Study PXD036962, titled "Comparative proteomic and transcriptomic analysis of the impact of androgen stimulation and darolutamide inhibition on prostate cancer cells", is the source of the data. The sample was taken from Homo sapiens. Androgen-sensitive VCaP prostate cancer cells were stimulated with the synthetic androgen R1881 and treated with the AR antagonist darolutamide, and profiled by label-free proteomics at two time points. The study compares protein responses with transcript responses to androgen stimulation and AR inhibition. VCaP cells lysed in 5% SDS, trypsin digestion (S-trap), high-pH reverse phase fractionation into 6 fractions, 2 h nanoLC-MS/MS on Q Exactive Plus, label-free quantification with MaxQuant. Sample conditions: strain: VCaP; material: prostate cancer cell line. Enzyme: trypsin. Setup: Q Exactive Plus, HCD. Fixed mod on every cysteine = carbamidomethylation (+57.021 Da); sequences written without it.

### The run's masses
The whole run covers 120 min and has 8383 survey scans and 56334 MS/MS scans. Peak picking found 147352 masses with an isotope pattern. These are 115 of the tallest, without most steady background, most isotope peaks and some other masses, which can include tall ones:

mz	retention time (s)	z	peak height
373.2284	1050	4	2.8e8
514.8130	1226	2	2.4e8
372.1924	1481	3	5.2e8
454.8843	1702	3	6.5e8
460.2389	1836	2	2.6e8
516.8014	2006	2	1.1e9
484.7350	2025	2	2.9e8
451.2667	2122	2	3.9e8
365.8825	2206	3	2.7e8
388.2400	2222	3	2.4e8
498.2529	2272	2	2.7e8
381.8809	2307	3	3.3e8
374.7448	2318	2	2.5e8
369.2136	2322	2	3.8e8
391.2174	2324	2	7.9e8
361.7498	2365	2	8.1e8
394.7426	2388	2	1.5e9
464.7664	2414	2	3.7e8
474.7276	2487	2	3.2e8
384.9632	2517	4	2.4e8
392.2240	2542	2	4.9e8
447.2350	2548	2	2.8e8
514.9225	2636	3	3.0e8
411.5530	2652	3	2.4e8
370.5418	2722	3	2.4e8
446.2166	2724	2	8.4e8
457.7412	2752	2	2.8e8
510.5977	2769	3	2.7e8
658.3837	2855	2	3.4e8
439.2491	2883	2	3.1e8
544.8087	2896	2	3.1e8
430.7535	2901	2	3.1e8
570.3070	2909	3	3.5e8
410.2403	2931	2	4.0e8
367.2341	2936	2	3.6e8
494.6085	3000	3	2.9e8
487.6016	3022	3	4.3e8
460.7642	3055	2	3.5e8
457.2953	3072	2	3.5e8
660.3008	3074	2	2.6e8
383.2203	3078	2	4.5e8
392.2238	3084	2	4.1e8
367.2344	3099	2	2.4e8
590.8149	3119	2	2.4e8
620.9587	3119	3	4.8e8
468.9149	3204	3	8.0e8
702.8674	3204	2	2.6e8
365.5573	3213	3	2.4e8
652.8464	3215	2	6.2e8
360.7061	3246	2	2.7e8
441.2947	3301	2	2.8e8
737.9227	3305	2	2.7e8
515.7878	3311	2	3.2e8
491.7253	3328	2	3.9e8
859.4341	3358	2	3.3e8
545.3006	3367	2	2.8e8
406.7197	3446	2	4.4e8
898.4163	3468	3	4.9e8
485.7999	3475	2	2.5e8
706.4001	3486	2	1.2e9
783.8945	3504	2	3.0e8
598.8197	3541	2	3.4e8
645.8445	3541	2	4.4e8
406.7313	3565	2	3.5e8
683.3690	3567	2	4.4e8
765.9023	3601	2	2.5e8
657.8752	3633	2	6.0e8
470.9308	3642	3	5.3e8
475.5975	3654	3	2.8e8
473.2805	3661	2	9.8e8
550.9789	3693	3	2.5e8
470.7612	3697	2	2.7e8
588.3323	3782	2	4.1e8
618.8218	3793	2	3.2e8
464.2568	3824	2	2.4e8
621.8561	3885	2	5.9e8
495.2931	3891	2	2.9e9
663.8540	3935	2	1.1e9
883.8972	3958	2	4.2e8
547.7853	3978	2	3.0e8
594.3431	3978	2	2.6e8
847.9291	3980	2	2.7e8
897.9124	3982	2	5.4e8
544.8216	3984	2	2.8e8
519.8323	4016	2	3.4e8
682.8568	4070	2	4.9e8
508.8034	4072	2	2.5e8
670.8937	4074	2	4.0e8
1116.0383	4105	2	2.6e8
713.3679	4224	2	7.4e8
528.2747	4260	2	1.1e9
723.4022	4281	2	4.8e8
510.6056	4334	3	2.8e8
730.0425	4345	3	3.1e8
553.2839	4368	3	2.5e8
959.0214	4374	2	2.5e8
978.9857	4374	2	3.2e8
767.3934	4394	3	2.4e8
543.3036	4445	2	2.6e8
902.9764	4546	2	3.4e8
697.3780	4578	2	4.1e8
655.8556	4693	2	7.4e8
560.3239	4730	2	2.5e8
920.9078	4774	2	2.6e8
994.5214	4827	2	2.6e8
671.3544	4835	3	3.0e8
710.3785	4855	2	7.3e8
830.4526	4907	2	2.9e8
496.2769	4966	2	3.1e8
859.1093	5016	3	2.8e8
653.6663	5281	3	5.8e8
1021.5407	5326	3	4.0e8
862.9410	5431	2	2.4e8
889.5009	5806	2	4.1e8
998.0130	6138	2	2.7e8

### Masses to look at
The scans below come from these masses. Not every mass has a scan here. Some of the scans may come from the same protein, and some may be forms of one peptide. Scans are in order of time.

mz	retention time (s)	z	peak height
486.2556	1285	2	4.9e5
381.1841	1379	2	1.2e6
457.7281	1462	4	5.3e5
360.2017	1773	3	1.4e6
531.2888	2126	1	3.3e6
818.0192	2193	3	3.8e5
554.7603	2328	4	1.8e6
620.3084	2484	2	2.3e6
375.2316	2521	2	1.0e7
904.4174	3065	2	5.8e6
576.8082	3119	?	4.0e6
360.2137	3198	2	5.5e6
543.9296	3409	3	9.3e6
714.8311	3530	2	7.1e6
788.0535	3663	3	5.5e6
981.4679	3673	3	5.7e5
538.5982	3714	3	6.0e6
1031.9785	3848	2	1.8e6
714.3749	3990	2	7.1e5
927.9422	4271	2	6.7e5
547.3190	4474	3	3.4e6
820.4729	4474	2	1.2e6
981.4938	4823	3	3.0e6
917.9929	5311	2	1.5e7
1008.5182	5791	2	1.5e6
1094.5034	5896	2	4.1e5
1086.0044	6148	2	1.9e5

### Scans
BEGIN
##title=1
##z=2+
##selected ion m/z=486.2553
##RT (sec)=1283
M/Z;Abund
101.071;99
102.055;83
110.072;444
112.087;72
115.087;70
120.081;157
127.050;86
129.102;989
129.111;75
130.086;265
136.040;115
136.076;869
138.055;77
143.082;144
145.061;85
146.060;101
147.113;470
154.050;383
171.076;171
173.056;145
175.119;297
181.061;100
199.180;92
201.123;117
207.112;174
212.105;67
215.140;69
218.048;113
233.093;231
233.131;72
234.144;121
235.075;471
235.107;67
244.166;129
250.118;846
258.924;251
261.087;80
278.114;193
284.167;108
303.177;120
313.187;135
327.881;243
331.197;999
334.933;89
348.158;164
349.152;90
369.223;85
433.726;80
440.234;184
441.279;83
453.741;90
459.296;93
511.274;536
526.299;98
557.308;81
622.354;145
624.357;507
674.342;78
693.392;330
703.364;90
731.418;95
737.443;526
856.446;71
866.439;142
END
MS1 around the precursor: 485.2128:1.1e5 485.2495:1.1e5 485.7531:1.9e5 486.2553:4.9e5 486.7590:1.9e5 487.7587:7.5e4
Marked peaks: 175.12 [y1 +R] | 303.18 [y2 +Q] | 440.23 [y3 +H] | 511.27 [y4 +A] | 624.36 [y5 +I] | 737.44 [y6 +L] | 369.22 [y6^2+] | 235.08 [b2 +SM[Oxidation]] | 348.16 [b3 +L] | 171.08 [b2-CH4SO] | 101.07 [immonium Q] | 110.07 [immonium H] | 112.09 [immonium R-NH3]
Best match: SM[Oxidation]LIAHQR, probable
From: Zinc finger protein 615 (ZNF615, Q8N8J6)
Probably co-isolated: NYAYKPSK (2+), giving 147.11 [y1] | 234.14 [y2] | 278.11 [b2] | 331.20 [y3] | 349.15 [b3] | 459.30 [y4] | 622.35 [y5] | 693.39 [y6]

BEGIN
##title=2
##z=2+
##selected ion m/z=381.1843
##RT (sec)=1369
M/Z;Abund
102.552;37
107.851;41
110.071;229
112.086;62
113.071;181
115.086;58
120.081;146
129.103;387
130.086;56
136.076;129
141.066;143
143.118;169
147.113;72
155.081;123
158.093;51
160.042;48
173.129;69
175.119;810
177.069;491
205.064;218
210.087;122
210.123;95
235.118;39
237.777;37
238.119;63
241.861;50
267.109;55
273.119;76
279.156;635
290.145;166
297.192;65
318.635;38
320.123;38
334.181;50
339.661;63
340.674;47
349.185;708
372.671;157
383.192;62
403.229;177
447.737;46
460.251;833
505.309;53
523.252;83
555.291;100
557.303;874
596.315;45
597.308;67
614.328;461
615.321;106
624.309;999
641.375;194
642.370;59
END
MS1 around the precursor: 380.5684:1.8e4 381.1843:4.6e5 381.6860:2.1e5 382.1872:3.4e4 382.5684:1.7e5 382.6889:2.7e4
Marked peaks: 175.12 [y1 +R] | 290.15 [y2 +D] | 403.23 [y3 +I] | 460.25 [y4 +G] | 557.30 [y5 +P] | 279.16 [y5^2+] | 614.33 [y6 +G] | 205.06 [b2 +M[Oxidation]G] | 158.09 [y1-NH3] | 273.12 [y2-NH3] | 596.32 [y6-H2O] | 141.07 [b2-CH4SO] | 238.12 [b3-CH4SO] | 523.25 [b6-CH4SO] | 177.07 [a2] | 349.19 [prec-CH4SO^2+] | 372.67 [prec-NH3^2+] | 155.08 [int(GP)] | 383.19 [int(PGID)] | 112.09 [immonium R-NH3]
Best match: M[Oxidation]GPGIDR, secure
From: Heterogeneous nuclear ribonucleoprotein M (HNRNPM, P52272)

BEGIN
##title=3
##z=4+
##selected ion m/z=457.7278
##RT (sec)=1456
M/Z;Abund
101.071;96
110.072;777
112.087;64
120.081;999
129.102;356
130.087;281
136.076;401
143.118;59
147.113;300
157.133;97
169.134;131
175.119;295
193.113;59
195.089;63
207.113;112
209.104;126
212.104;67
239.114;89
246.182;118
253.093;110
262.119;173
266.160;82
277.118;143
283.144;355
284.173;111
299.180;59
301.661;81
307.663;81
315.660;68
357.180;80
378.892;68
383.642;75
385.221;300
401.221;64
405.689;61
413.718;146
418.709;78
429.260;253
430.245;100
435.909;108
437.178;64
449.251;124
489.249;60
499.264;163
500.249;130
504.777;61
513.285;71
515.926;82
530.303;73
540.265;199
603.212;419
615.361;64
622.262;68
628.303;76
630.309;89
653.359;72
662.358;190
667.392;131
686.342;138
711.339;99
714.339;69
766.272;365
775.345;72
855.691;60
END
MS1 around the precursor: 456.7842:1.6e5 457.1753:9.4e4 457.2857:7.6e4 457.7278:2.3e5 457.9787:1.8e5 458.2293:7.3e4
Marked peaks: 147.11 [y1 +K] | 284.17 [y2 +H] | 385.22 [y3 +T] | 193.11 [y3^2+] | 500.25 [y4 +D] | 628.30 [y5 +Q] | 775.35 [y6 +M[Oxidation]] | 212.10 [b2 +NP] | 129.10 [y1-H2O] | 130.09 [y1-NH3] | 266.16 [y2-H2O] | 711.34 [y6-CH4SO] | 405.69 [b8-NH3^2+] | 101.07 [immonium Q] | 110.07 [immonium H]
Best match: NPVHNGHALLM[Oxidation]QDTHK, probable
From: Bifunctional 3'-phosphoadenosine 5'-phosphosulfate synthase 1 (PAPSS1, O43252)

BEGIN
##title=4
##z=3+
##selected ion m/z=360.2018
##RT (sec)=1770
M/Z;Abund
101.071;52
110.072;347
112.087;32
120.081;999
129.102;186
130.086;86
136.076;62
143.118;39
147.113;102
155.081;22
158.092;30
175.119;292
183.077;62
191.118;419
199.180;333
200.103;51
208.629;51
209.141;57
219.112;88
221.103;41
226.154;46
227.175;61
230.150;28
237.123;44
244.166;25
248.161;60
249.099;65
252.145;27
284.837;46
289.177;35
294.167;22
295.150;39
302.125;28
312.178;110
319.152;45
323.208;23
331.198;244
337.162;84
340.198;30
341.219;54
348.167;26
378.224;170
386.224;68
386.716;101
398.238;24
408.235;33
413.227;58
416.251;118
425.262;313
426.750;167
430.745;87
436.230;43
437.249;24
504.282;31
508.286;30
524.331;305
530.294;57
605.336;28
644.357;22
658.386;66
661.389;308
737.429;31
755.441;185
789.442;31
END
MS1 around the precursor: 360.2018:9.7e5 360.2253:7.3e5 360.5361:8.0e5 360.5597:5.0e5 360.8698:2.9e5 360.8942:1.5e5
Marked peaks: 175.12 [y1 +R] | 312.18 [y2 +H] | 425.26 [y3 +L] | 524.33 [y4 +V] | 661.39 [y5 +H] | 331.20 [y5^2+] | 789.44 [y6 +Q] | 430.75 [y7^2+ +A] | 504.28 [y8^2+ +F] | 219.11 [b2 +AF] | 158.09 [y1-NH3] | 294.17 [y2-H2O] | 295.15 [y2-NH3] | 408.24 [y3-NH3] | 644.36 [y5-NH3] | 386.72 [y6-NH3^2+] | 191.12 [a2] | 200.10 [int(AQ)] | 337.16 [int(AQH)] | 436.23 [int(AQHV)] | 101.07 [immonium Q] | 110.07 [immonium H] | 112.09 [immonium R-NH3] | 120.08 [immonium F]
Best match: AFAQHVLHR, secure
From: EGF domain-specific O-linked N-acetylglucosamine transferase (EOGT, Q5NDL2)

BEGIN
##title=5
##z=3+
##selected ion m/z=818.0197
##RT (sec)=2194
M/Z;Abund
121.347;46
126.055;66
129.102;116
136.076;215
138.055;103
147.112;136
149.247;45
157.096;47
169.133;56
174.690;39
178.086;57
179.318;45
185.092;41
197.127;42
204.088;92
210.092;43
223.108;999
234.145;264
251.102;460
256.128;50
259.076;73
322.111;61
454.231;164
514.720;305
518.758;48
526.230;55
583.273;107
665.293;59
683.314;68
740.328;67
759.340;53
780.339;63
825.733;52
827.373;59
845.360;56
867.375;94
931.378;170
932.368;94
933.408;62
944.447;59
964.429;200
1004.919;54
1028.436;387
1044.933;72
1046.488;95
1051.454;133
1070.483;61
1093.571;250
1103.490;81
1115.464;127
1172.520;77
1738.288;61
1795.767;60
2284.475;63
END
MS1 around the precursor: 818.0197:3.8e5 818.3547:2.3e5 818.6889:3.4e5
Marked peaks: 147.11 [y1 +K] | 234.15 [y2 +S] | 454.23 [y4 +GY] | 583.27 [y5 +E] | 931.38 [y8 +SNM[Oxidation]] | 1028.44 [y9 +P] | 514.72 [y9^2+] | 1115.46 [y10 +S] | 1044.93 [y20^2+] | 251.10 [b2 +SY] | 759.34 [b7] | 933.41 [b9 +SS] | 1046.49 [b10 +L] | 129.10 [y1-H2O] | 1172.52 [b12-H2O] | 223.11 [a2] | 157.10 [int(SP-CO)] | 185.09 [int(SP)] | 136.08 [immonium Y]
Best match: SYIGSNHSSLGSM[Oxidation]SPSNM[Oxidation]EGYSK, secure
From: Coxsackievirus and adenovirus receptor (CXADR, P78310)

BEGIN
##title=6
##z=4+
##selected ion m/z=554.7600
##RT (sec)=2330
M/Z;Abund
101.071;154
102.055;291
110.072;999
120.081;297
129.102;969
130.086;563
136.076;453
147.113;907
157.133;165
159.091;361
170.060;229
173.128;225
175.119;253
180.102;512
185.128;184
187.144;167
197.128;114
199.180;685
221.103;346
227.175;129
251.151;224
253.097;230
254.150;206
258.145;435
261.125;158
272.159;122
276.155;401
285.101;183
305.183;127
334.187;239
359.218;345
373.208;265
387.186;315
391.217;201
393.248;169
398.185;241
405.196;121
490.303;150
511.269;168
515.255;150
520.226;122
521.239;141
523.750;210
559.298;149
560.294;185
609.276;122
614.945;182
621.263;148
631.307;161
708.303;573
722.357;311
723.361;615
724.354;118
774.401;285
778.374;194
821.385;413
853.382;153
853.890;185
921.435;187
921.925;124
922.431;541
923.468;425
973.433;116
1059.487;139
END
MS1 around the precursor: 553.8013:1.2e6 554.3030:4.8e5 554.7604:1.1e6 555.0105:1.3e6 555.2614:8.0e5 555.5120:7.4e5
Marked peaks: 147.11 [y1 +K] | 276.16 [y2 +E] | 405.20 [y3 +E] | 520.23 [y4 +D] | 621.26 [y5 +T] | 708.30 [y6 +S] | 821.39 [y7 +I] | 922.43 [y8 +T] | 1059.49 [y9 +H] | 853.38 [y14^2+] | 921.93 [y15^2+ +H] | 614.95 [y15^3+] | 227.18 [b2 +LL] | 511.27 [b4 +M[Oxidation]H] | 129.10 [y1-H2O] | 130.09 [y1-NH3] | 258.15 [y2-H2O] | 387.19 [y3-H2O] | 521.24 [y9-H2O^2+] | 199.18 [a2] | 398.19 [int(LM[Oxidation]H)] | 101.07 [immonium Q] | 102.06 [immonium E] | 110.07 [immonium H] | 853.89 [y14^2+ iso1]
Best match: LLM[Oxidation]HLEEM[Oxidation]QHTISTDEEK, secure
From: Rho guanine nucleotide exchange factor 1 (ARHGEF1, Q92888)

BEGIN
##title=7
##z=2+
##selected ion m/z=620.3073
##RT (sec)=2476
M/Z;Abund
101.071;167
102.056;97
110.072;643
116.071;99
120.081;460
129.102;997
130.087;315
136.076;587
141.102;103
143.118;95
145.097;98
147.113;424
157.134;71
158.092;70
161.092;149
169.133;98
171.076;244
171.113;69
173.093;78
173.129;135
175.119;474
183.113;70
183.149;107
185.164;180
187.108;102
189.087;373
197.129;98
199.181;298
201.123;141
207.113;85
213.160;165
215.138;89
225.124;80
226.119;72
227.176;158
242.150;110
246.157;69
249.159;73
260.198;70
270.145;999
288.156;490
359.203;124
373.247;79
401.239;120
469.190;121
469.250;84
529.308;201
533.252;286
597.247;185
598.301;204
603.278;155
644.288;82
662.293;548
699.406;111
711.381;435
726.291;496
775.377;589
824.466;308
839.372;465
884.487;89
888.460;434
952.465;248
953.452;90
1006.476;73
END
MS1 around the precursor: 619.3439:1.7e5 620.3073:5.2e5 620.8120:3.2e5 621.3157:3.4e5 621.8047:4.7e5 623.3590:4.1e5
Marked peaks: 175.12 [y1 +R] | 469.19 [y3 +M[Oxidation]M[Oxidation]] | 597.25 [y4 +Q] | 726.29 [y5 +E] | 839.37 [y6 +L] | 952.47 [y7 +L] | 189.09 [b2 +TS] | 288.16 [b3 +V] | 401.24 [b4 +L] | 158.09 [y1-NH3] | 533.25 [y4-CH4SO] | 662.29 [y5-CH4SO] | 775.38 [y6-CH4SO] | 888.46 [y7-CH4SO] | 171.08 [b2-H2O] | 270.15 [b3-H2O] | 161.09 [a2] | 373.25 [a4] | 101.07 [immonium Q] | 102.06 [immonium E]
Best match: TSVLLEQM[Oxidation]M[Oxidation]R, secure
From: Regulator of nonsense transcripts 2 (UPF2, Q9HAU5)

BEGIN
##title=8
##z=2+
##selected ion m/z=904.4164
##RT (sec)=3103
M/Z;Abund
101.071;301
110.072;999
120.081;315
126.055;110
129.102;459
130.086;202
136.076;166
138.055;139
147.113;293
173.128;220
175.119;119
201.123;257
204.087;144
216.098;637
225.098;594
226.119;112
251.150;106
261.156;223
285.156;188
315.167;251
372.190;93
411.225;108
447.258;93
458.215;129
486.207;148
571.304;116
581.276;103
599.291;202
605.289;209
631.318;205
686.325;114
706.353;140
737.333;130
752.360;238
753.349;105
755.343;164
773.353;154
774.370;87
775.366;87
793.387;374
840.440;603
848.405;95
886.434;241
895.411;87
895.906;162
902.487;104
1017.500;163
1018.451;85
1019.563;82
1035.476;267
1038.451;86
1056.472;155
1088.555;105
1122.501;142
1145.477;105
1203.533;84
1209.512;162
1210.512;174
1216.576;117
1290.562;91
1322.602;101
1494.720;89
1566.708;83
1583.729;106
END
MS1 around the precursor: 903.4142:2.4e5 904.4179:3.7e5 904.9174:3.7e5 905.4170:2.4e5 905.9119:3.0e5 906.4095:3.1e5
Marked peaks: 147.11 [y1 +K] | 261.16 [y2 +N] | 605.29 [y5 +SQE] | 752.36 [y6 +F] | 1035.48 [y9 +PAD] | 1122.50 [y10 +S] | 1322.60 [y12 +LS] | 1583.73 [y15 +GGF] | 225.10 [b2 +HS] | 486.21 [b5 +GGF] | 599.29 [b6 +L] | 686.33 [b7 +S] | 773.35 [b8 +S] | 1056.47 [b11 +PAD] | 1203.53 [b12 +F] | 1290.56 [b13 +S] | 129.10 [y1-H2O] | 130.09 [y1-NH3] | 372.19 [y3-H2O] | 1018.45 [y9-NH3] | 1566.71 [y15-NH3] | 581.28 [b6-H2O] | 755.34 [b8-H2O] | 1038.45 [b11-H2O] | 458.22 [a5] | 895.41 [prec-H2O^2+] | 895.91 [prec-NH3^2+] | 173.13 [int(LS-CO)] | 201.12 [int(LS)] | 216.10 [int(SQ)] | 101.07 [immonium Q] | 110.07 [immonium H] | 120.08 [immonium F]
Best match: HSGGFLSSPADFSQENK, secure
From: Lysine-specific demethylase 3B (KDM3B, Q7LBC6)

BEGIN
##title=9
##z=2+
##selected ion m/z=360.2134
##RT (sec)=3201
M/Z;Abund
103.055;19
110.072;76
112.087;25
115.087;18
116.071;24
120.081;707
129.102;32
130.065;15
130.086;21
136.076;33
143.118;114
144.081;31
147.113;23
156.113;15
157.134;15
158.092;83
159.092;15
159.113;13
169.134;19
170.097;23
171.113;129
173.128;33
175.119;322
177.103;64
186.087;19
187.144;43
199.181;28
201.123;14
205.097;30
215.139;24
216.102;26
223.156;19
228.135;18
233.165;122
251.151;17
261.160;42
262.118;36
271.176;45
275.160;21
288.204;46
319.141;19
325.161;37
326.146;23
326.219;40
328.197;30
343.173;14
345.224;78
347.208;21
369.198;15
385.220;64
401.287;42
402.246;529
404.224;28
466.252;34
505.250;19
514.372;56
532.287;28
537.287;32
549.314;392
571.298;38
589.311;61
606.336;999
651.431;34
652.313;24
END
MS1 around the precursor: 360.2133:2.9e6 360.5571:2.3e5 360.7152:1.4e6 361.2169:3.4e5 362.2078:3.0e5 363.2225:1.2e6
Marked peaks: 175.12 [y1 +R] | 288.20 [y2 +L] | 345.22 [y3 +G] | 402.25 [y4 +G] | 549.31 [y5 +F] | 275.16 [y5^2+] | 606.34 [y6 +G] | 171.11 [b2 +LG] | 158.09 [y1-NH3] | 271.18 [y2-NH3] | 328.20 [y3-NH3] | 385.22 [y4-NH3] | 532.29 [y5-NH3] | 589.31 [y6-NH3] | 143.12 [a2] | 177.10 [int(GF-CO)] | 205.10 [int(GF)] | 228.14 [int(GGL)] | 262.12 [int(GFG)] | 319.14 [int(GFGG)] | 112.09 [immonium R-NH3] | 120.08 [immonium F]
Best match: LGFGGLR, secure
From: Chronophin (PDXP, Q96GD0)

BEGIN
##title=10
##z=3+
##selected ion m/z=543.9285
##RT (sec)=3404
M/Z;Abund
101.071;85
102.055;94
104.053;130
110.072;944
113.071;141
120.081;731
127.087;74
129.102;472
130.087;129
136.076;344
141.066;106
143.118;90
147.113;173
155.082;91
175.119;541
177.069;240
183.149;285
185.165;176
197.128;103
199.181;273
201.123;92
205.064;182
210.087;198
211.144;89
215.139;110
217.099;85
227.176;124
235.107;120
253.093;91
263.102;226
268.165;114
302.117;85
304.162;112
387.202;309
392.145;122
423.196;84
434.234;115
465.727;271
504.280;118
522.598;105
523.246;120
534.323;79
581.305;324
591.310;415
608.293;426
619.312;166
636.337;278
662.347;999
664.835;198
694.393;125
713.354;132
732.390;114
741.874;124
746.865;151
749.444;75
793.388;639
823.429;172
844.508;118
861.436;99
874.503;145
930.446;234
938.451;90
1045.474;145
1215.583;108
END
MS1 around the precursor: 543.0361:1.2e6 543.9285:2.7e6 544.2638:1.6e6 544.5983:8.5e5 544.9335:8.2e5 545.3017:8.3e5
Marked peaks: 175.12 [y1 +R] | 304.16 [y2 +E] | 504.28 [y4 +SI] | 591.31 [y5 +S] | 662.35 [y6 +A] | 793.39 [y7 +M] | 930.45 [y8 +H] | 465.73 [y8^2+] | 1045.47 [y9 +D] | 523.25 [y9^2+] | 1215.58 [y11 +GL] | 608.29 [y11^2+] | 664.84 [y12^2+ +L] | 741.87 [y14^2+ +GP] | 205.06 [b2 +M[Oxidation]G] | 302.12 [b3 +P] | 141.07 [b2-CH4SO] | 636.34 [b7-CH4SO] | 177.07 [a2] | 522.60 [prec-CH4SO^3+] | 127.09 [int(GP-CO)] | 155.08 [int(GP)] | 183.15 [int(PL-CO)] | 201.12 [int(SI)] | 211.14 [int(PL)] | 253.09 [int(DH)] | 268.17 [int(GPL)] | 423.20 [int(GLDH)] | 102.06 [immonium E] | 104.05 [immonium M] | 110.07 [immonium H]
Best match: M[Oxidation]GPLGLDHMASSIER, secure
From: Heterogeneous nuclear ribonucleoprotein M (HNRNPM, P52272)

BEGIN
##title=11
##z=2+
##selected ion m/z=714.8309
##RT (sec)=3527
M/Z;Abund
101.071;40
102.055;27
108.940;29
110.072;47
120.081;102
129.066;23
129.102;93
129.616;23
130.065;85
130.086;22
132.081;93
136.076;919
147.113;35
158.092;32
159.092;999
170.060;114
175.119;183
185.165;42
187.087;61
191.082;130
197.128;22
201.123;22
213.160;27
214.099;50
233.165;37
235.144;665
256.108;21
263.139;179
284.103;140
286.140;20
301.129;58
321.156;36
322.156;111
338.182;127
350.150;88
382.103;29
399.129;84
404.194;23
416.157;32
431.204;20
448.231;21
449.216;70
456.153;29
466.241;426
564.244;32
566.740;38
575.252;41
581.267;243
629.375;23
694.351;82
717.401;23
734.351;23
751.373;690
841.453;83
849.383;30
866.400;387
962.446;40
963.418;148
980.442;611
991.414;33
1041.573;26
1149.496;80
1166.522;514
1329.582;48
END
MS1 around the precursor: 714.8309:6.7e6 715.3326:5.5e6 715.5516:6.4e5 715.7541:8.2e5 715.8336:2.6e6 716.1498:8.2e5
Marked peaks: 175.12 [y1 +R] | 338.18 [y2 +Y] | 466.24 [y3 +Q] | 581.27 [y4 +D] | 694.35 [y5 +L] | 751.37 [y6 +G] | 866.40 [y7 +D] | 980.44 [y8 +N] | 1166.52 [y9 +W] | 1329.58 [y10 +Y] | 263.14 [b2 +VY] | 449.22 [b3 +W] | 963.42 [b8] | 158.09 [y1-NH3] | 321.16 [y2-NH3] | 448.23 [y3-H2O] | 564.24 [y4-NH3] | 734.35 [y6-NH3] | 1149.50 [y9-NH3] | 575.25 [y9-NH3^2+] | 431.20 [b3-H2O] | 235.14 [a2] | 286.14 [int(DGL)] | 301.13 [int(WN)] | 322.16 [int(YW-CO)] | 350.15 [int(YW)] | 416.16 [int(WND)] | 101.07 [immonium Q] | 136.08 [immonium Y] | 159.09 [immonium W]
Best match: VYWNDGLDQYR, secure
From: Bifunctional 3'-phosphoadenosine 5'-phosphosulfate synthase 1 (PAPSS1, O43252)

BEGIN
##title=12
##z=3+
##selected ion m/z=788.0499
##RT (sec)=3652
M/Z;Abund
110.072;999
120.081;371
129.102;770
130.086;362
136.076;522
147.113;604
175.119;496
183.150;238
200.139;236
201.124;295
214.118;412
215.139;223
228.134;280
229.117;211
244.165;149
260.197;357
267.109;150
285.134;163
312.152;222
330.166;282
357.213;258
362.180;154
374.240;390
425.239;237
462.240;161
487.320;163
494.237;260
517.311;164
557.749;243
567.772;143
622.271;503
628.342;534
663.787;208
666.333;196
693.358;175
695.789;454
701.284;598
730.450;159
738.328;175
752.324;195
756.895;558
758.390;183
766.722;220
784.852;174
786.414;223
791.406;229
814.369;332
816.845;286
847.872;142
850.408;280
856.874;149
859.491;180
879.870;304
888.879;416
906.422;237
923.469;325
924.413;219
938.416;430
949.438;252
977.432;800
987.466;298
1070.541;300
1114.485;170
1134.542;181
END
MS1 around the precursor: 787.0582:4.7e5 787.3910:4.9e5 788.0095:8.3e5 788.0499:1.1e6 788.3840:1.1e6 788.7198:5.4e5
Marked peaks: 147.11 [y1 +K] | 260.20 [y2 +L] | 374.24 [y3 +N] | 487.32 [y4 +I] | 244.17 [y4^2+] | 730.45 [y7 +SGV] | 859.49 [y8 +E] | 693.36 [y12^2+] | 701.28 [b6] | 814.37 [b7 +L] | 977.43 [b8 +Y] | 1114.49 [b9 +H] | 557.75 [b9^2+] | 622.27 [b10^2+ +E] | 695.79 [b11^2+ +M[Oxidation]] | 752.32 [b12^2+ +I] | 816.85 [b13^2+ +E] | 888.88 [b15^2+ +SG] | 938.42 [b16^2+ +V] | 129.10 [y1-H2O] | 130.09 [y1-NH3] | 357.21 [y3-NH3] | 879.87 [b15-H2O^2+] | 949.44 [a8] | 766.72 [prec-CH4SO^3+] | 200.14 [int(IN-CO)] | 201.12 [int(DL-CO)] | 228.13 [int(IN)] | 229.12 [int(DL)] | 267.11 [int(HE)] | 330.17 [int(IES)] | 110.07 [immonium H] | 136.08 [immonium Y]
Best match: [Formyl]-TREGNDLYHEM[Oxidation]IESGVINLK, uncertain; else T[Formyl]REGNDLYHEM[Oxidation]IESGVINLK, outside chance
From: ATP synthase F(1) complex subunit beta, mitochondrial (ATP5F1B, P06576), if the peptide is right

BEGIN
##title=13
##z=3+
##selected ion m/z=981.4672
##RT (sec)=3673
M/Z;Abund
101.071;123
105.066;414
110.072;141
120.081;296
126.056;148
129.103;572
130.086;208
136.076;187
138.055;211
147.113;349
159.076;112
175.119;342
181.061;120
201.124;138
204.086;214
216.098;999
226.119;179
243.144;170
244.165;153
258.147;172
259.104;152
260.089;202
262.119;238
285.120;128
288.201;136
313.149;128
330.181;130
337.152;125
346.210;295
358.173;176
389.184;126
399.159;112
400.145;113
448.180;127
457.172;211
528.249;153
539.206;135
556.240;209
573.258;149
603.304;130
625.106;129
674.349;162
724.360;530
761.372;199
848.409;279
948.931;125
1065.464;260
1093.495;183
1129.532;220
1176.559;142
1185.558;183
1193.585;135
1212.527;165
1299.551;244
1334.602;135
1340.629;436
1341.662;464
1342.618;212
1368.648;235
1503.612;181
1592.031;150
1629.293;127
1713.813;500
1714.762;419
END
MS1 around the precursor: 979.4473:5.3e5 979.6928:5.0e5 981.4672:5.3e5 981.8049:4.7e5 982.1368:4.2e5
Marked peaks: 147.11 [y1 +K] | 346.21 [y3 +AQ] | 603.30 [y5 +QE] | 674.35 [y6 +A] | 761.37 [y7 +S] | 848.41 [y8 +S] | 1065.46 [y10 +GC] | 1212.53 [y11 +F] | 1299.55 [y12 +S] | 1713.81 [y16] | 1093.50 [y20^2+] | 1185.56 [y22^2+ +LA] | 216.10 [b2 +SQ] | 573.26 [b6] | 1334.60 [b26^2+] | 129.10 [y1-H2O] | 130.09 [y1-NH3] | 258.15 [y2-NH3] | 1176.56 [y22-H2O^2+] | 285.12 [b3-H2O] | 399.16 [b4-H2O] | 400.15 [b4-NH3] | 457.17 [b5-NH3] | 556.24 [b6-NH3] | 159.08 [int(SA)] | 243.14 [int(NK)] | 259.10 [int(SNG)] | 358.17 [int(SNGV)] | 101.07 [immonium Q] | 120.08 [immonium F]
Best match: SQSNGVLATENKPLGFSFGCSSAQEAQK, secure
From: Lysine-specific demethylase 3B (KDM3B, Q7LBC6)

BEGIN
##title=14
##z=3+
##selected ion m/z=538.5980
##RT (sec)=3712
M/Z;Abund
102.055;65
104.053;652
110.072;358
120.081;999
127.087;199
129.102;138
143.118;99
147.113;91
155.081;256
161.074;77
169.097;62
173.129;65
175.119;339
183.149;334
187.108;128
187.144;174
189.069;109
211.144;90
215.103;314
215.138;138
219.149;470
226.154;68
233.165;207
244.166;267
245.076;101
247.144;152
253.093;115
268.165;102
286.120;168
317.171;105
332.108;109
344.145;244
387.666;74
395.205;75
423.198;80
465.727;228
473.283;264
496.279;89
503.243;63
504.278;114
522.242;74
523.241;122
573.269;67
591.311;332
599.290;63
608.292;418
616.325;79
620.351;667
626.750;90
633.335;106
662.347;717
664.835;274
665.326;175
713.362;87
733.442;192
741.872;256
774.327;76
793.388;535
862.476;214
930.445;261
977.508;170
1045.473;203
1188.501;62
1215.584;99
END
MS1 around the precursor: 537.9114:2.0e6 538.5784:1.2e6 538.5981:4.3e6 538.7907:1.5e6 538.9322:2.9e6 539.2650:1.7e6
Against scan 10, this peptide measures about 15.99 Da lighter. The peaks in common include that scan's y8, y8^2+, y9, y9^2+, y11, y11^2+, y12^2+ and y14^2+. Shifted by that mass: that scan's b2 to 189.07, b3 to 286.12.
Marked peaks: 175.12 [y1 +R] | 504.28 [y4 +SIE] | 591.31 [y5 +S] | 662.35 [y6 +A] | 793.39 [y7 +M] | 930.45 [y8 +H] | 465.73 [y8^2+] | 1045.47 [y9 +D] | 523.24 [y9^2+] | 1215.58 [y11 +GL] | 608.29 [y11^2+] | 664.84 [y12^2+ +L] | 713.36 [y13^2+ +P] | 741.87 [y14^2+ +G] | 189.07 [b2 +MG] | 286.12 [b3 +P] | 599.29 [y11-H2O^2+] | 161.07 [a2] | 127.09 [int(GP-CO)] | 155.08 [int(GP)] | 183.15 [int(PL-CO)] | 211.14 [int(PL)] | 253.09 [int(DH)] | 268.17 [int(GPL)] | 423.20 [int(GLDH)] | 496.28 [int(PLGLD)] | 633.34 [int(PLGLDH)] | 102.06 [immonium E] | 104.05 [immonium M] | 110.07 [immonium H]
Best match: MGPLGLDHMASSIER, secure
From: Heterogeneous nuclear ribonucleoprotein M (HNRNPM, P52272)

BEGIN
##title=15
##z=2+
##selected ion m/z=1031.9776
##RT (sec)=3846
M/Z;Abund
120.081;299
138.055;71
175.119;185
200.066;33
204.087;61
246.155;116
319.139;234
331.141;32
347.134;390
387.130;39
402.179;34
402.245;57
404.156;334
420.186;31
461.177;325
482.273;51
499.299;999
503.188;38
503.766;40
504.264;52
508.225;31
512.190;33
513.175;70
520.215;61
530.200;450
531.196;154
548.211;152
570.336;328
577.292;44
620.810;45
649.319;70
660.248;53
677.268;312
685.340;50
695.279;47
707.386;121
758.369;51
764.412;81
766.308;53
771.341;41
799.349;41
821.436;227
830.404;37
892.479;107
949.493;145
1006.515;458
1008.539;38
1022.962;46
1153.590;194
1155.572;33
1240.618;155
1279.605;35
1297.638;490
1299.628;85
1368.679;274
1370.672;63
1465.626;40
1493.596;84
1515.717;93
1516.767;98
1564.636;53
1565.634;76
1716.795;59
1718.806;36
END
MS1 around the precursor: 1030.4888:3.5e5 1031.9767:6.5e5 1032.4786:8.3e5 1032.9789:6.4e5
Marked peaks: 175.12 [y1 +R] | 246.16 [y2 +A] | 402.25 [y4 +GV] | 499.30 [y5 +P] | 570.34 [y6 +A] | 707.39 [y7 +H] | 764.41 [y8 +G] | 821.44 [y9 +G] | 892.48 [y10 +A] | 949.49 [y11 +G] | 1006.52 [y12 +G] | 503.77 [y12^2+] | 1153.59 [y13 +F] | 577.29 [y13^2+] | 1240.62 [y14 +S] | 620.81 [y14^2+] | 1297.64 [y15 +G] | 649.32 [y15^2+] | 1368.68 [y16 +A] | 1515.72 [y17 +F] | 758.37 [y17^2+] | 830.40 [y19^2+ +GS] | 1716.80 [y20 +G] | 200.07 [b2 +[Formyl]-GN] | 347.13 [b3 +F] | 404.16 [b4 +G] | 461.18 [b5 +G] | 548.21 [b6 +S] | 695.28 [b7 +F] | 766.31 [b8 +A] | 1493.60 [b17] | 1564.64 [b18 +A] | 482.27 [y5-NH3] | 1279.61 [y15-H2O] | 387.13 [b4-NH3] | 530.20 [b6-H2O] | 677.27 [b7-H2O] | 319.14 [a3] | 520.22 [a6] | 1465.63 [a17] | 1022.96 [prec-H2O^2+] | 120.08 [immonium F] | 1565.63 [b18 iso1]
Best match: [Formyl]-GNFGGSFAGSFGGAGGHAPGVAR, probable
From: Heterogeneous nuclear ribonucleoprotein M (HNRNPM, P52272)

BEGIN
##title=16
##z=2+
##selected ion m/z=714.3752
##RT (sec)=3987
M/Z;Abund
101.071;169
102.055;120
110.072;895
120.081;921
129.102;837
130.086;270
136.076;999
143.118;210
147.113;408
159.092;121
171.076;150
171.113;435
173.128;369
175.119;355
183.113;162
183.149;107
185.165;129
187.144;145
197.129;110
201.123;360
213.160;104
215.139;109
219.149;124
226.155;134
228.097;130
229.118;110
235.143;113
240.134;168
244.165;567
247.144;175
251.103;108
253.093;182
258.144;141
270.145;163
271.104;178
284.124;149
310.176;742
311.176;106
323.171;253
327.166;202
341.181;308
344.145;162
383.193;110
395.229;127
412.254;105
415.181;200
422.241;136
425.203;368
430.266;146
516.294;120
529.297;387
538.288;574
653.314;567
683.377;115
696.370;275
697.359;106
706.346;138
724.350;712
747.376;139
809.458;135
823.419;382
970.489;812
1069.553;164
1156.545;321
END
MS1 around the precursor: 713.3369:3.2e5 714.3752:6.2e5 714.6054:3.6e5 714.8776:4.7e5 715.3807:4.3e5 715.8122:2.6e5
Marked peaks: 147.11 [y1 +K] | 310.18 [y2 +Y] | 425.20 [y3 +D] | 538.29 [y4 +L] | 653.31 [y5 +N[Deamidated]] | 724.35 [y6 +A] | 823.42 [y7 +V] | 970.49 [y8 +F] | 1069.55 [y9 +V] | 171.11 [b2 +LG] | 258.14 [b3 +S] | 129.10 [y1-H2O] | 130.09 [y1-NH3] | 706.35 [y6-H2O] | 240.13 [b3-H2O] | 341.18 [b4-H2O] | 143.12 [a2] | 173.13 [int(TV-CO)] | 183.11 [int(TV-H2O)] | 201.12 [int(TV)] | 219.15 [int(VF-CO)] | 229.12 [int(N[Deamidated]L)] | 247.14 [int(VF)] | 344.15 [int(N[Deamidated]LD)] | 415.18 [int(AN[Deamidated]LD)] | 120.08 [immonium F] | 136.08 [immonium Y]
Best match: LGSTVFVAN[Deamidated]LDYK, secure
From: Heterogeneous nuclear ribonucleoprotein M (HNRNPM, P52272)

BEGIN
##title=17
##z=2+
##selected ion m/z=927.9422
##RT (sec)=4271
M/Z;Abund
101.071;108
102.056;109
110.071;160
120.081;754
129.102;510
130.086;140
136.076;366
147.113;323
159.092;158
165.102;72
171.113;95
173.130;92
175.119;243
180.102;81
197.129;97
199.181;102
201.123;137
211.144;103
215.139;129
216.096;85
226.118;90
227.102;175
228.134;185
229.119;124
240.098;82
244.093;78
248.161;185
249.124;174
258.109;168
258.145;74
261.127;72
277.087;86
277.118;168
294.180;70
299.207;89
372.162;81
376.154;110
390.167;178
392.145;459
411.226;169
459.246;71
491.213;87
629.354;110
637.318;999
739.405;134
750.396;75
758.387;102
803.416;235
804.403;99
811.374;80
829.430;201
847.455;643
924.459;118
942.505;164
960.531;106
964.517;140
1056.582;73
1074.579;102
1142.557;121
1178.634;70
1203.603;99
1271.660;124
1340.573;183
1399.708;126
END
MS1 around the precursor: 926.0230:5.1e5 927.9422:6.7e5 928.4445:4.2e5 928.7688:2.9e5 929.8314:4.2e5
Marked peaks: 147.11 [y1 +K] | 248.16 [y2 +T] | 411.23 [y3 +Y] | 637.32 [y5 +PE] | 750.40 [y6 +L] | 847.46 [y7 +P] | 960.53 [y8 +L] | 1074.58 [y9 +N] | 277.12 [b2 +FE] | 392.15 [b3 +D] | 129.10 [y1-H2O] | 130.09 [y1-NH3] | 1056.58 [y9-H2O] | 249.12 [a2] | 201.12 [int(DL-CO)] | 211.14 [int(LP)] | 216.10 [int(EN-CO)] | 227.10 [int(PE)] | 229.12 [int(DL)] | 244.09 [int(EN)] | 261.13 [int(LM[Oxidation])] | 277.09 [int(M[Oxidation]E)] | 376.15 [int(DLM[Oxidation])] | 390.17 [int(LM[Oxidation]E)] | 491.21 [int(PEYT)] | 102.06 [immonium E] | 120.08 [immonium F] | 136.08 [immonium Y]
Best match: FEDLM[Oxidation]ENLPLPEYTK, secure
From: Lysine-specific demethylase 3B (KDM3B, Q7LBC6)
Probably co-isolated: IGGVQQDTILAEGLHFR (2+), giving 171.11 [b2] | 175.12 [y1] | 228.13 [b3] | 459.25 [y3] | 629.35 [y5] | 829.43 [y7]

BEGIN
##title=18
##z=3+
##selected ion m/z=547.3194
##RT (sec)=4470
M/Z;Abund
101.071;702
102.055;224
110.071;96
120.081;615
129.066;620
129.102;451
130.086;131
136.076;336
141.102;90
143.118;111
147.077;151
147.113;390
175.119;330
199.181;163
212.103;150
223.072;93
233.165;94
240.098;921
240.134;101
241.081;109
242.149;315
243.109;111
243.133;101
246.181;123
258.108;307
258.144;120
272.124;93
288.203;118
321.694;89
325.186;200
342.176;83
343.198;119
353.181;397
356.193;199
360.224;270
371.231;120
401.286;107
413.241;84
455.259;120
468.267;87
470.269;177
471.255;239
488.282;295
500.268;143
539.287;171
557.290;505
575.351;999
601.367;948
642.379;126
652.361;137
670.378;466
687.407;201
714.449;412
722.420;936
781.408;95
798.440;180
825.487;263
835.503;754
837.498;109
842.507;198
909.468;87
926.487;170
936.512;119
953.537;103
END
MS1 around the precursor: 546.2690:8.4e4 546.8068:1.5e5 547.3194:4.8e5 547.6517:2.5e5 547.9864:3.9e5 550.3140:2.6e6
Marked peaks: 147.11 [y1 +K] | 246.18 [y2 +V] | 360.22 [y3 +N] | 488.28 [y4 +Q] | 601.37 [y5 +L] | 714.45 [y6 +L] | 842.51 [y7 +Q] | 258.14 [b2 +KE] | 371.23 [b3 +L] | 500.27 [b4 +E] | 557.29 [b5 +G] | 670.38 [b6 +L] | 798.44 [b7 +Q] | 926.49 [b8 +Q] | 129.10 [y1-H2O] | 130.09 [y1-NH3] | 343.20 [y3-NH3] | 470.27 [y4-H2O] | 471.26 [y4-NH3] | 825.49 [y7-NH3] | 413.24 [y7-NH3^2+] | 953.54 [y8-NH3] | 240.13 [b2-H2O] | 539.29 [b5-H2O] | 652.36 [b6-H2O] | 781.41 [b7-NH3] | 909.47 [b8-NH3] | 642.38 [a6] | 342.18 [int(QNV)] | 356.19 [int(LQN)] | 455.26 [int(LQNV)] | 101.07 [immonium Q] | 102.06 [immonium E]
Best match: KELEGLQQLLQNVK, secure
From: Golgin subfamily A member 3 (GOLGA3, Q08378)

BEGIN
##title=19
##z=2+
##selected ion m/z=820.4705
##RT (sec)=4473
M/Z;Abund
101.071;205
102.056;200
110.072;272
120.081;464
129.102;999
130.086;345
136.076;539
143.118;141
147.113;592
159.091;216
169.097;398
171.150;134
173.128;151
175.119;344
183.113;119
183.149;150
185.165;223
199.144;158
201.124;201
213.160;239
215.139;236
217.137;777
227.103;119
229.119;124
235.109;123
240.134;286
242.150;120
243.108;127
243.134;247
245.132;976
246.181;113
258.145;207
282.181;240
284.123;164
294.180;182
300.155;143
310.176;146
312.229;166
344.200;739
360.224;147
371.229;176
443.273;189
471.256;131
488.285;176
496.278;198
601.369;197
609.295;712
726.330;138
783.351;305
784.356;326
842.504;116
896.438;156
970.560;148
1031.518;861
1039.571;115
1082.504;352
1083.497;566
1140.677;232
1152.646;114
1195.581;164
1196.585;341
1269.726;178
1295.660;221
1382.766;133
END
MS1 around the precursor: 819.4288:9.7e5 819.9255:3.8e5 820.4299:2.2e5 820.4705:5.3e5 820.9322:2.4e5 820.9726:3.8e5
The same neutral mass as scan 18, in a different charge state and at about the same time. The peaks in common include scan 18's b2, b3, y1, y2, y3, y4, y5 and y7.
Marked peaks: 147.11 [y1 +K] | 246.18 [y2 +V] | 360.22 [y3 +N] | 488.29 [y4 +Q] | 601.37 [y5 +L] | 842.50 [y7 +QL] | 970.56 [y8 +Q] | 1140.68 [y10 +GL] | 1269.73 [y11 +E] | 258.15 [b2 +KE] | 371.23 [b3 +L] | 1039.57 [b9] | 1152.65 [b10 +L] | 129.10 [y1-H2O] | 130.09 [y1-NH3] | 471.26 [y4-NH3] | 240.13 [b2-H2O] | 101.07 [immonium Q] | 102.06 [immonium E]
Best match: KELEGLQQLLQNVK, secure
From: Golgin subfamily A member 3 (GOLGA3, Q08378)
Probably co-isolated: MIVVLGEIGGTEEYK (2+), giving 245.13 [b2] | 310.18 [y2] | 344.20 [b3] | 726.33 [y6] | 783.35 [y7] | 896.44 [y8] | 1082.50 [y10] | 1195.58 [y11]

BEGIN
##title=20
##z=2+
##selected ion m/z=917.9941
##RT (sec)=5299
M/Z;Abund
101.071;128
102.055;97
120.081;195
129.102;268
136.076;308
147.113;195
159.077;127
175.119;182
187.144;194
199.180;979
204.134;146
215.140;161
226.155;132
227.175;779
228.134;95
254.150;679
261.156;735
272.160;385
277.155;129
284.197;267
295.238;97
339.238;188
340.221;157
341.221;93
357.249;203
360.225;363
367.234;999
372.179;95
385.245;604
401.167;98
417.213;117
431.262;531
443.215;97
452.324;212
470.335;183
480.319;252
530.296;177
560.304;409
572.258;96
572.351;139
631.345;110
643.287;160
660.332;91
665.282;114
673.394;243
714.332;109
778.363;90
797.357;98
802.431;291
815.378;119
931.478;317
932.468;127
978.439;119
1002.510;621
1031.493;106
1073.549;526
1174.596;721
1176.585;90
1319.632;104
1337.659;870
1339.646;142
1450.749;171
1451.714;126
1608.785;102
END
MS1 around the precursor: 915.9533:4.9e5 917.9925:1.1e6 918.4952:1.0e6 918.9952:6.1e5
Marked peaks: 147.11 [y1 +K] | 204.13 [y2 +G] | 261.16 [y3 +G] | 360.23 [y4 +V] | 431.26 [y5 +A] | 560.30 [y6 +E] | 673.39 [y7 +I] | 802.43 [y8 +E] | 931.48 [y9 +E] | 1002.51 [y10 +A] | 1073.55 [y11 +A] | 1174.60 [y12 +T] | 1337.66 [y13 +Y] | 1450.75 [y14 +I] | 227.18 [b2 +LL] | 284.20 [b3 +G] | 385.25 [b4 +T] | 129.10 [y1-H2O] | 660.33 [y13-H2O^2+] | 367.23 [b4-H2O] | 480.32 [b5-H2O] | 199.18 [a2] | 357.25 [a4] | 159.08 [int(GT)] | 187.14 [int(TI-CO)] | 215.14 [int(TI)] | 228.13 [int(AVG)] | 254.15 [int(LGT-H2O)] | 272.16 [int(LGT)] | 277.16 [int(IY)] | 372.18 [int(EEI)] | 401.17 [int(AAEE)] | 443.22 [int(AEEI)] | 102.06 [immonium E] | 136.08 [immonium Y]
Best match: LLGTIYTAAEEIEAVGGK, secure
From: Hydroxysteroid dehydrogenase-like protein 2 (HSDL2, Q6YN16)

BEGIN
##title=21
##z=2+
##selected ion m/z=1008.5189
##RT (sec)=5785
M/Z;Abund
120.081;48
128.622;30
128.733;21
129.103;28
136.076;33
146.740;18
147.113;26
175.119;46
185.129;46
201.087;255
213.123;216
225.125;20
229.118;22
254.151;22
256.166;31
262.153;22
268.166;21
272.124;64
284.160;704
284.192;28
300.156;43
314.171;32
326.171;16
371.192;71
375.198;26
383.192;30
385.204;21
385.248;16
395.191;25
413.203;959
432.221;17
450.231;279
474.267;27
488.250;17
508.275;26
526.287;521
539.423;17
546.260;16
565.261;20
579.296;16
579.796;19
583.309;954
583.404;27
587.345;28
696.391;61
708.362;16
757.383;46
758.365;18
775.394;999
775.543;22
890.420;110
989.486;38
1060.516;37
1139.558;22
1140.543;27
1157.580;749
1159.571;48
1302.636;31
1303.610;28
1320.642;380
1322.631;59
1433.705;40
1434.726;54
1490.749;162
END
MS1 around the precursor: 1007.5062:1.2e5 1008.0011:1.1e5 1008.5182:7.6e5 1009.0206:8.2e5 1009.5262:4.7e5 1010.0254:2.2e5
Marked peaks: 175.12 [y1 +R] | 262.15 [y2 +S] | 450.23 [y4 +ST] | 565.26 [y5 +D] | 775.39 [y7 +PL] | 890.42 [y8 +D] | 989.49 [y9 +V] | 1157.58 [y11 +PA] | 579.30 [y11^2+] | 1320.64 [y12 +Y] | 1490.75 [y14 +GI] | 213.12 [b2 +[Formyl]-AI] | 284.16 [b3 +A] | 413.20 [b4 +E] | 526.29 [b5 +L] | 583.31 [b6 +G] | 696.39 [b7 +I] | 432.22 [y4-H2O] | 757.38 [y7-H2O] | 758.37 [y7-NH3] | 1140.54 [y11-NH3] | 1302.64 [y12-H2O] | 1303.61 [y12-NH3] | 708.36 [y13-H2O^2+] | 395.19 [b4-H2O] | 508.28 [b5-H2O] | 185.13 [a2] | 256.17 [a3] | 201.09 [int(AE)] | 229.12 [int(LD)] | 268.17 [int(PAV)] | 300.16 [int(ELG)] | 314.17 [int(IAE)] | 326.17 [int(DPL)] | 371.19 [int(AELG)] | 383.19 [int(PAVD)] | 136.08 [immonium Y] | 579.80 [y11^2+ iso1]
Best match: [Formyl]-AIAELGIYPAVDPLDSTSR, probable
From: ATP synthase F(1) complex subunit beta, mitochondrial (ATP5F1B, P06576)

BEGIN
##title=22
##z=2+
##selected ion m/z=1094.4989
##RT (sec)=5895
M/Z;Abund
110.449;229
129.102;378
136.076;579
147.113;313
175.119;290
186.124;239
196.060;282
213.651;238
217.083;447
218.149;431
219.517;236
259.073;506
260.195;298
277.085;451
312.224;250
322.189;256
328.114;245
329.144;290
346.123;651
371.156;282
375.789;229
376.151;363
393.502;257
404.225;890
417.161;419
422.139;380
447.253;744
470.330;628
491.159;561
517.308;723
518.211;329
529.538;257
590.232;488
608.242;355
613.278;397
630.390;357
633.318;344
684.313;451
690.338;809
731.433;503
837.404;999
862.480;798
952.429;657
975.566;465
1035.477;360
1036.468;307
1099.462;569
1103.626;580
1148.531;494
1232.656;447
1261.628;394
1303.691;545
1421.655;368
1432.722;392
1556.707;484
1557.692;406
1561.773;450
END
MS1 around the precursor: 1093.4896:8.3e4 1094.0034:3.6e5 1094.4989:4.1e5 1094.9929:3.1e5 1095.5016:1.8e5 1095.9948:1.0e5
Marked peaks: 147.11 [y1 +K] | 218.15 [y2 +A] | 447.25 [y4 +TQ] | 633.32 [y6 +AD] | 690.34 [y7 +G] | 837.40 [y8 +F] | 952.43 [y9 +D] | 1099.46 [y10 +M[Oxidation]] | 1556.71 [y14] | 518.21 [b5] | 129.10 [y1-H2O] | 1261.63 [y12-CH4SO] | 371.16 [b4-H2O] | 613.28 [b6-H2O] | 684.31 [b7-H2O] | 328.11 [int(SEE-H2O)] | 346.12 [int(SEE)] | 376.15 [int(LM[Oxidation]D)] | 417.16 [int(ASEE)]
Best match: TASEELACLLM[Oxidation]DFGADTQAK picked at isotope +1, secure
From: Ankyrin repeat and SOCS box protein 9 (ASB9, Q96DX5)

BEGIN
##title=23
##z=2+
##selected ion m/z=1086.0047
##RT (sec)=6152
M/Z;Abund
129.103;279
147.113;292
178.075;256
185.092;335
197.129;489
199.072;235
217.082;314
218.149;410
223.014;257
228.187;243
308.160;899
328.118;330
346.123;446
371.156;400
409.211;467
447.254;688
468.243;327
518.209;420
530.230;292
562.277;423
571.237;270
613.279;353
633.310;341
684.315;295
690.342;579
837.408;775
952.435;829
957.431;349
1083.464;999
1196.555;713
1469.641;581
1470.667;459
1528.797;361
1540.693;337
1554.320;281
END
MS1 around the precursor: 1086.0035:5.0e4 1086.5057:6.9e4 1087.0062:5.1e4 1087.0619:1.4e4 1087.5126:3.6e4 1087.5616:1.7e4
Marked peaks: 147.11 [y1 +K] | 218.15 [y2 +A] | 447.25 [y4 +TQ] | 562.28 [y5 +D] | 633.31 [y6 +A] | 690.34 [y7 +G] | 837.41 [y8 +F] | 952.44 [y9 +D] | 1083.46 [y10 +M] | 1196.56 [y11 +L] | 1540.69 [y14 +ACL] | 518.21 [b5] | 129.10 [y1-H2O] | 371.16 [b4-H2O] | 613.28 [b6-H2O] | 684.32 [b7-H2O] | 957.43 [b9-H2O] | 199.07 [int(SE-H2O)] | 217.08 [int(SE)] | 346.12 [int(SEE)]
Best match: TASEELACLLMDFGADTQAK, secure
From: Ankyrin repeat and SOCS box protein 9 (ASB9, Q96DX5)

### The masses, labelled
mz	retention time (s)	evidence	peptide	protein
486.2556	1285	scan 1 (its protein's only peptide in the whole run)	SM[Oxidation]LIAHQR	ZNF615 (rests on one peptide)
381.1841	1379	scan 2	M[Oxidation]GPGIDR	HNRNPM
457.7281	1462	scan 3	NPVHNGHALLM[Oxidation]QDTHK	PAPSS1
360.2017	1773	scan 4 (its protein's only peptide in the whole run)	AFAQHVLHR	EOGT (rests on one peptide)
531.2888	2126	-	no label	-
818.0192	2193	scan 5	SYIGSNHSSLGSM[Oxidation]SPSNM[Oxidation]EGYSK	CXADR
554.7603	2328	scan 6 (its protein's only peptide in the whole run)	LLM[Oxidation]HLEEM[Oxidation]QHTISTDEEK	ARHGEF1 (rests on one peptide)
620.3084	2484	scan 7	TSVLLEQM[Oxidation]M[Oxidation]R	UPF2
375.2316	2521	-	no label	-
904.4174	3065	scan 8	HSGGFLSSPADFSQENK	KDM3B
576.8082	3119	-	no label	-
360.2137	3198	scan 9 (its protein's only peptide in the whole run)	LGFGGLR	PDXP (rests on one peptide)
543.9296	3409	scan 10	M[Oxidation]GPLGLDHMASSIER	HNRNPM
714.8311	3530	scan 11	VYWNDGLDQYR	PAPSS1
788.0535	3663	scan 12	[Formyl]-TREGNDLYHEM[Oxidation]IESGVINLK (uncertain)	ATP5F1B, if the peptide is right
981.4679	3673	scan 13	SQSNGVLATENKPLGFSFGCSSAQEAQK	KDM3B
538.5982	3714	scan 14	MGPLGLDHMASSIER	HNRNPM
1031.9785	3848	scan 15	[Formyl]-GNFGGSFAGSFGGAGGHAPGVAR	HNRNPM
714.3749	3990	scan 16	LGSTVFVAN[Deamidated]LDYK	HNRNPM
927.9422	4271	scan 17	FEDLM[Oxidation]ENLPLPEYTK	KDM3B
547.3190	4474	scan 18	KELEGLQQLLQNVK	GOLGA3
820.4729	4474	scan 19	KELEGLQQLLQNVK	GOLGA3
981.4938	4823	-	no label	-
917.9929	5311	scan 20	LLGTIYTAAEEIEAVGGK	HSDL2
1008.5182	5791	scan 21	[Formyl]-AIAELGIYPAVDPLDSTSR	ATP5F1B
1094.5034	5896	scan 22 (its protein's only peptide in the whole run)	TASEELACLLM[Oxidation]DFGADTQAK picked at isotope +1	ASB9 (rests on one peptide)
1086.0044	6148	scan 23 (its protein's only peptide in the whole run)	TASEELACLLMDFGADTQAK	ASB9 (rests on one peptide)

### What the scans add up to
- Scans 2, 10, 14, 15 and 16: 4 peptides of Heterogeneous nuclear ribonucleoprotein M (HNRNPM, P52272). These scans cover residues 202-214, 404-410, 457-471 and 628-650 of its 730 residues.
- Scans 3 and 11: 2 peptides of Bifunctional 3'-phosphoadenosine 5'-phosphosulfate synthase 1 (PAPSS1, O43252). These scans cover residues 387-397 and 422-437 of its 624 residues.
- Scans 8, 13 and 17: 3 peptides of Lysine-specific demethylase 3B (KDM3B, Q7LBC6). These scans cover residues 490-517, 772-788 and 1502-1516 of its 1761 residues.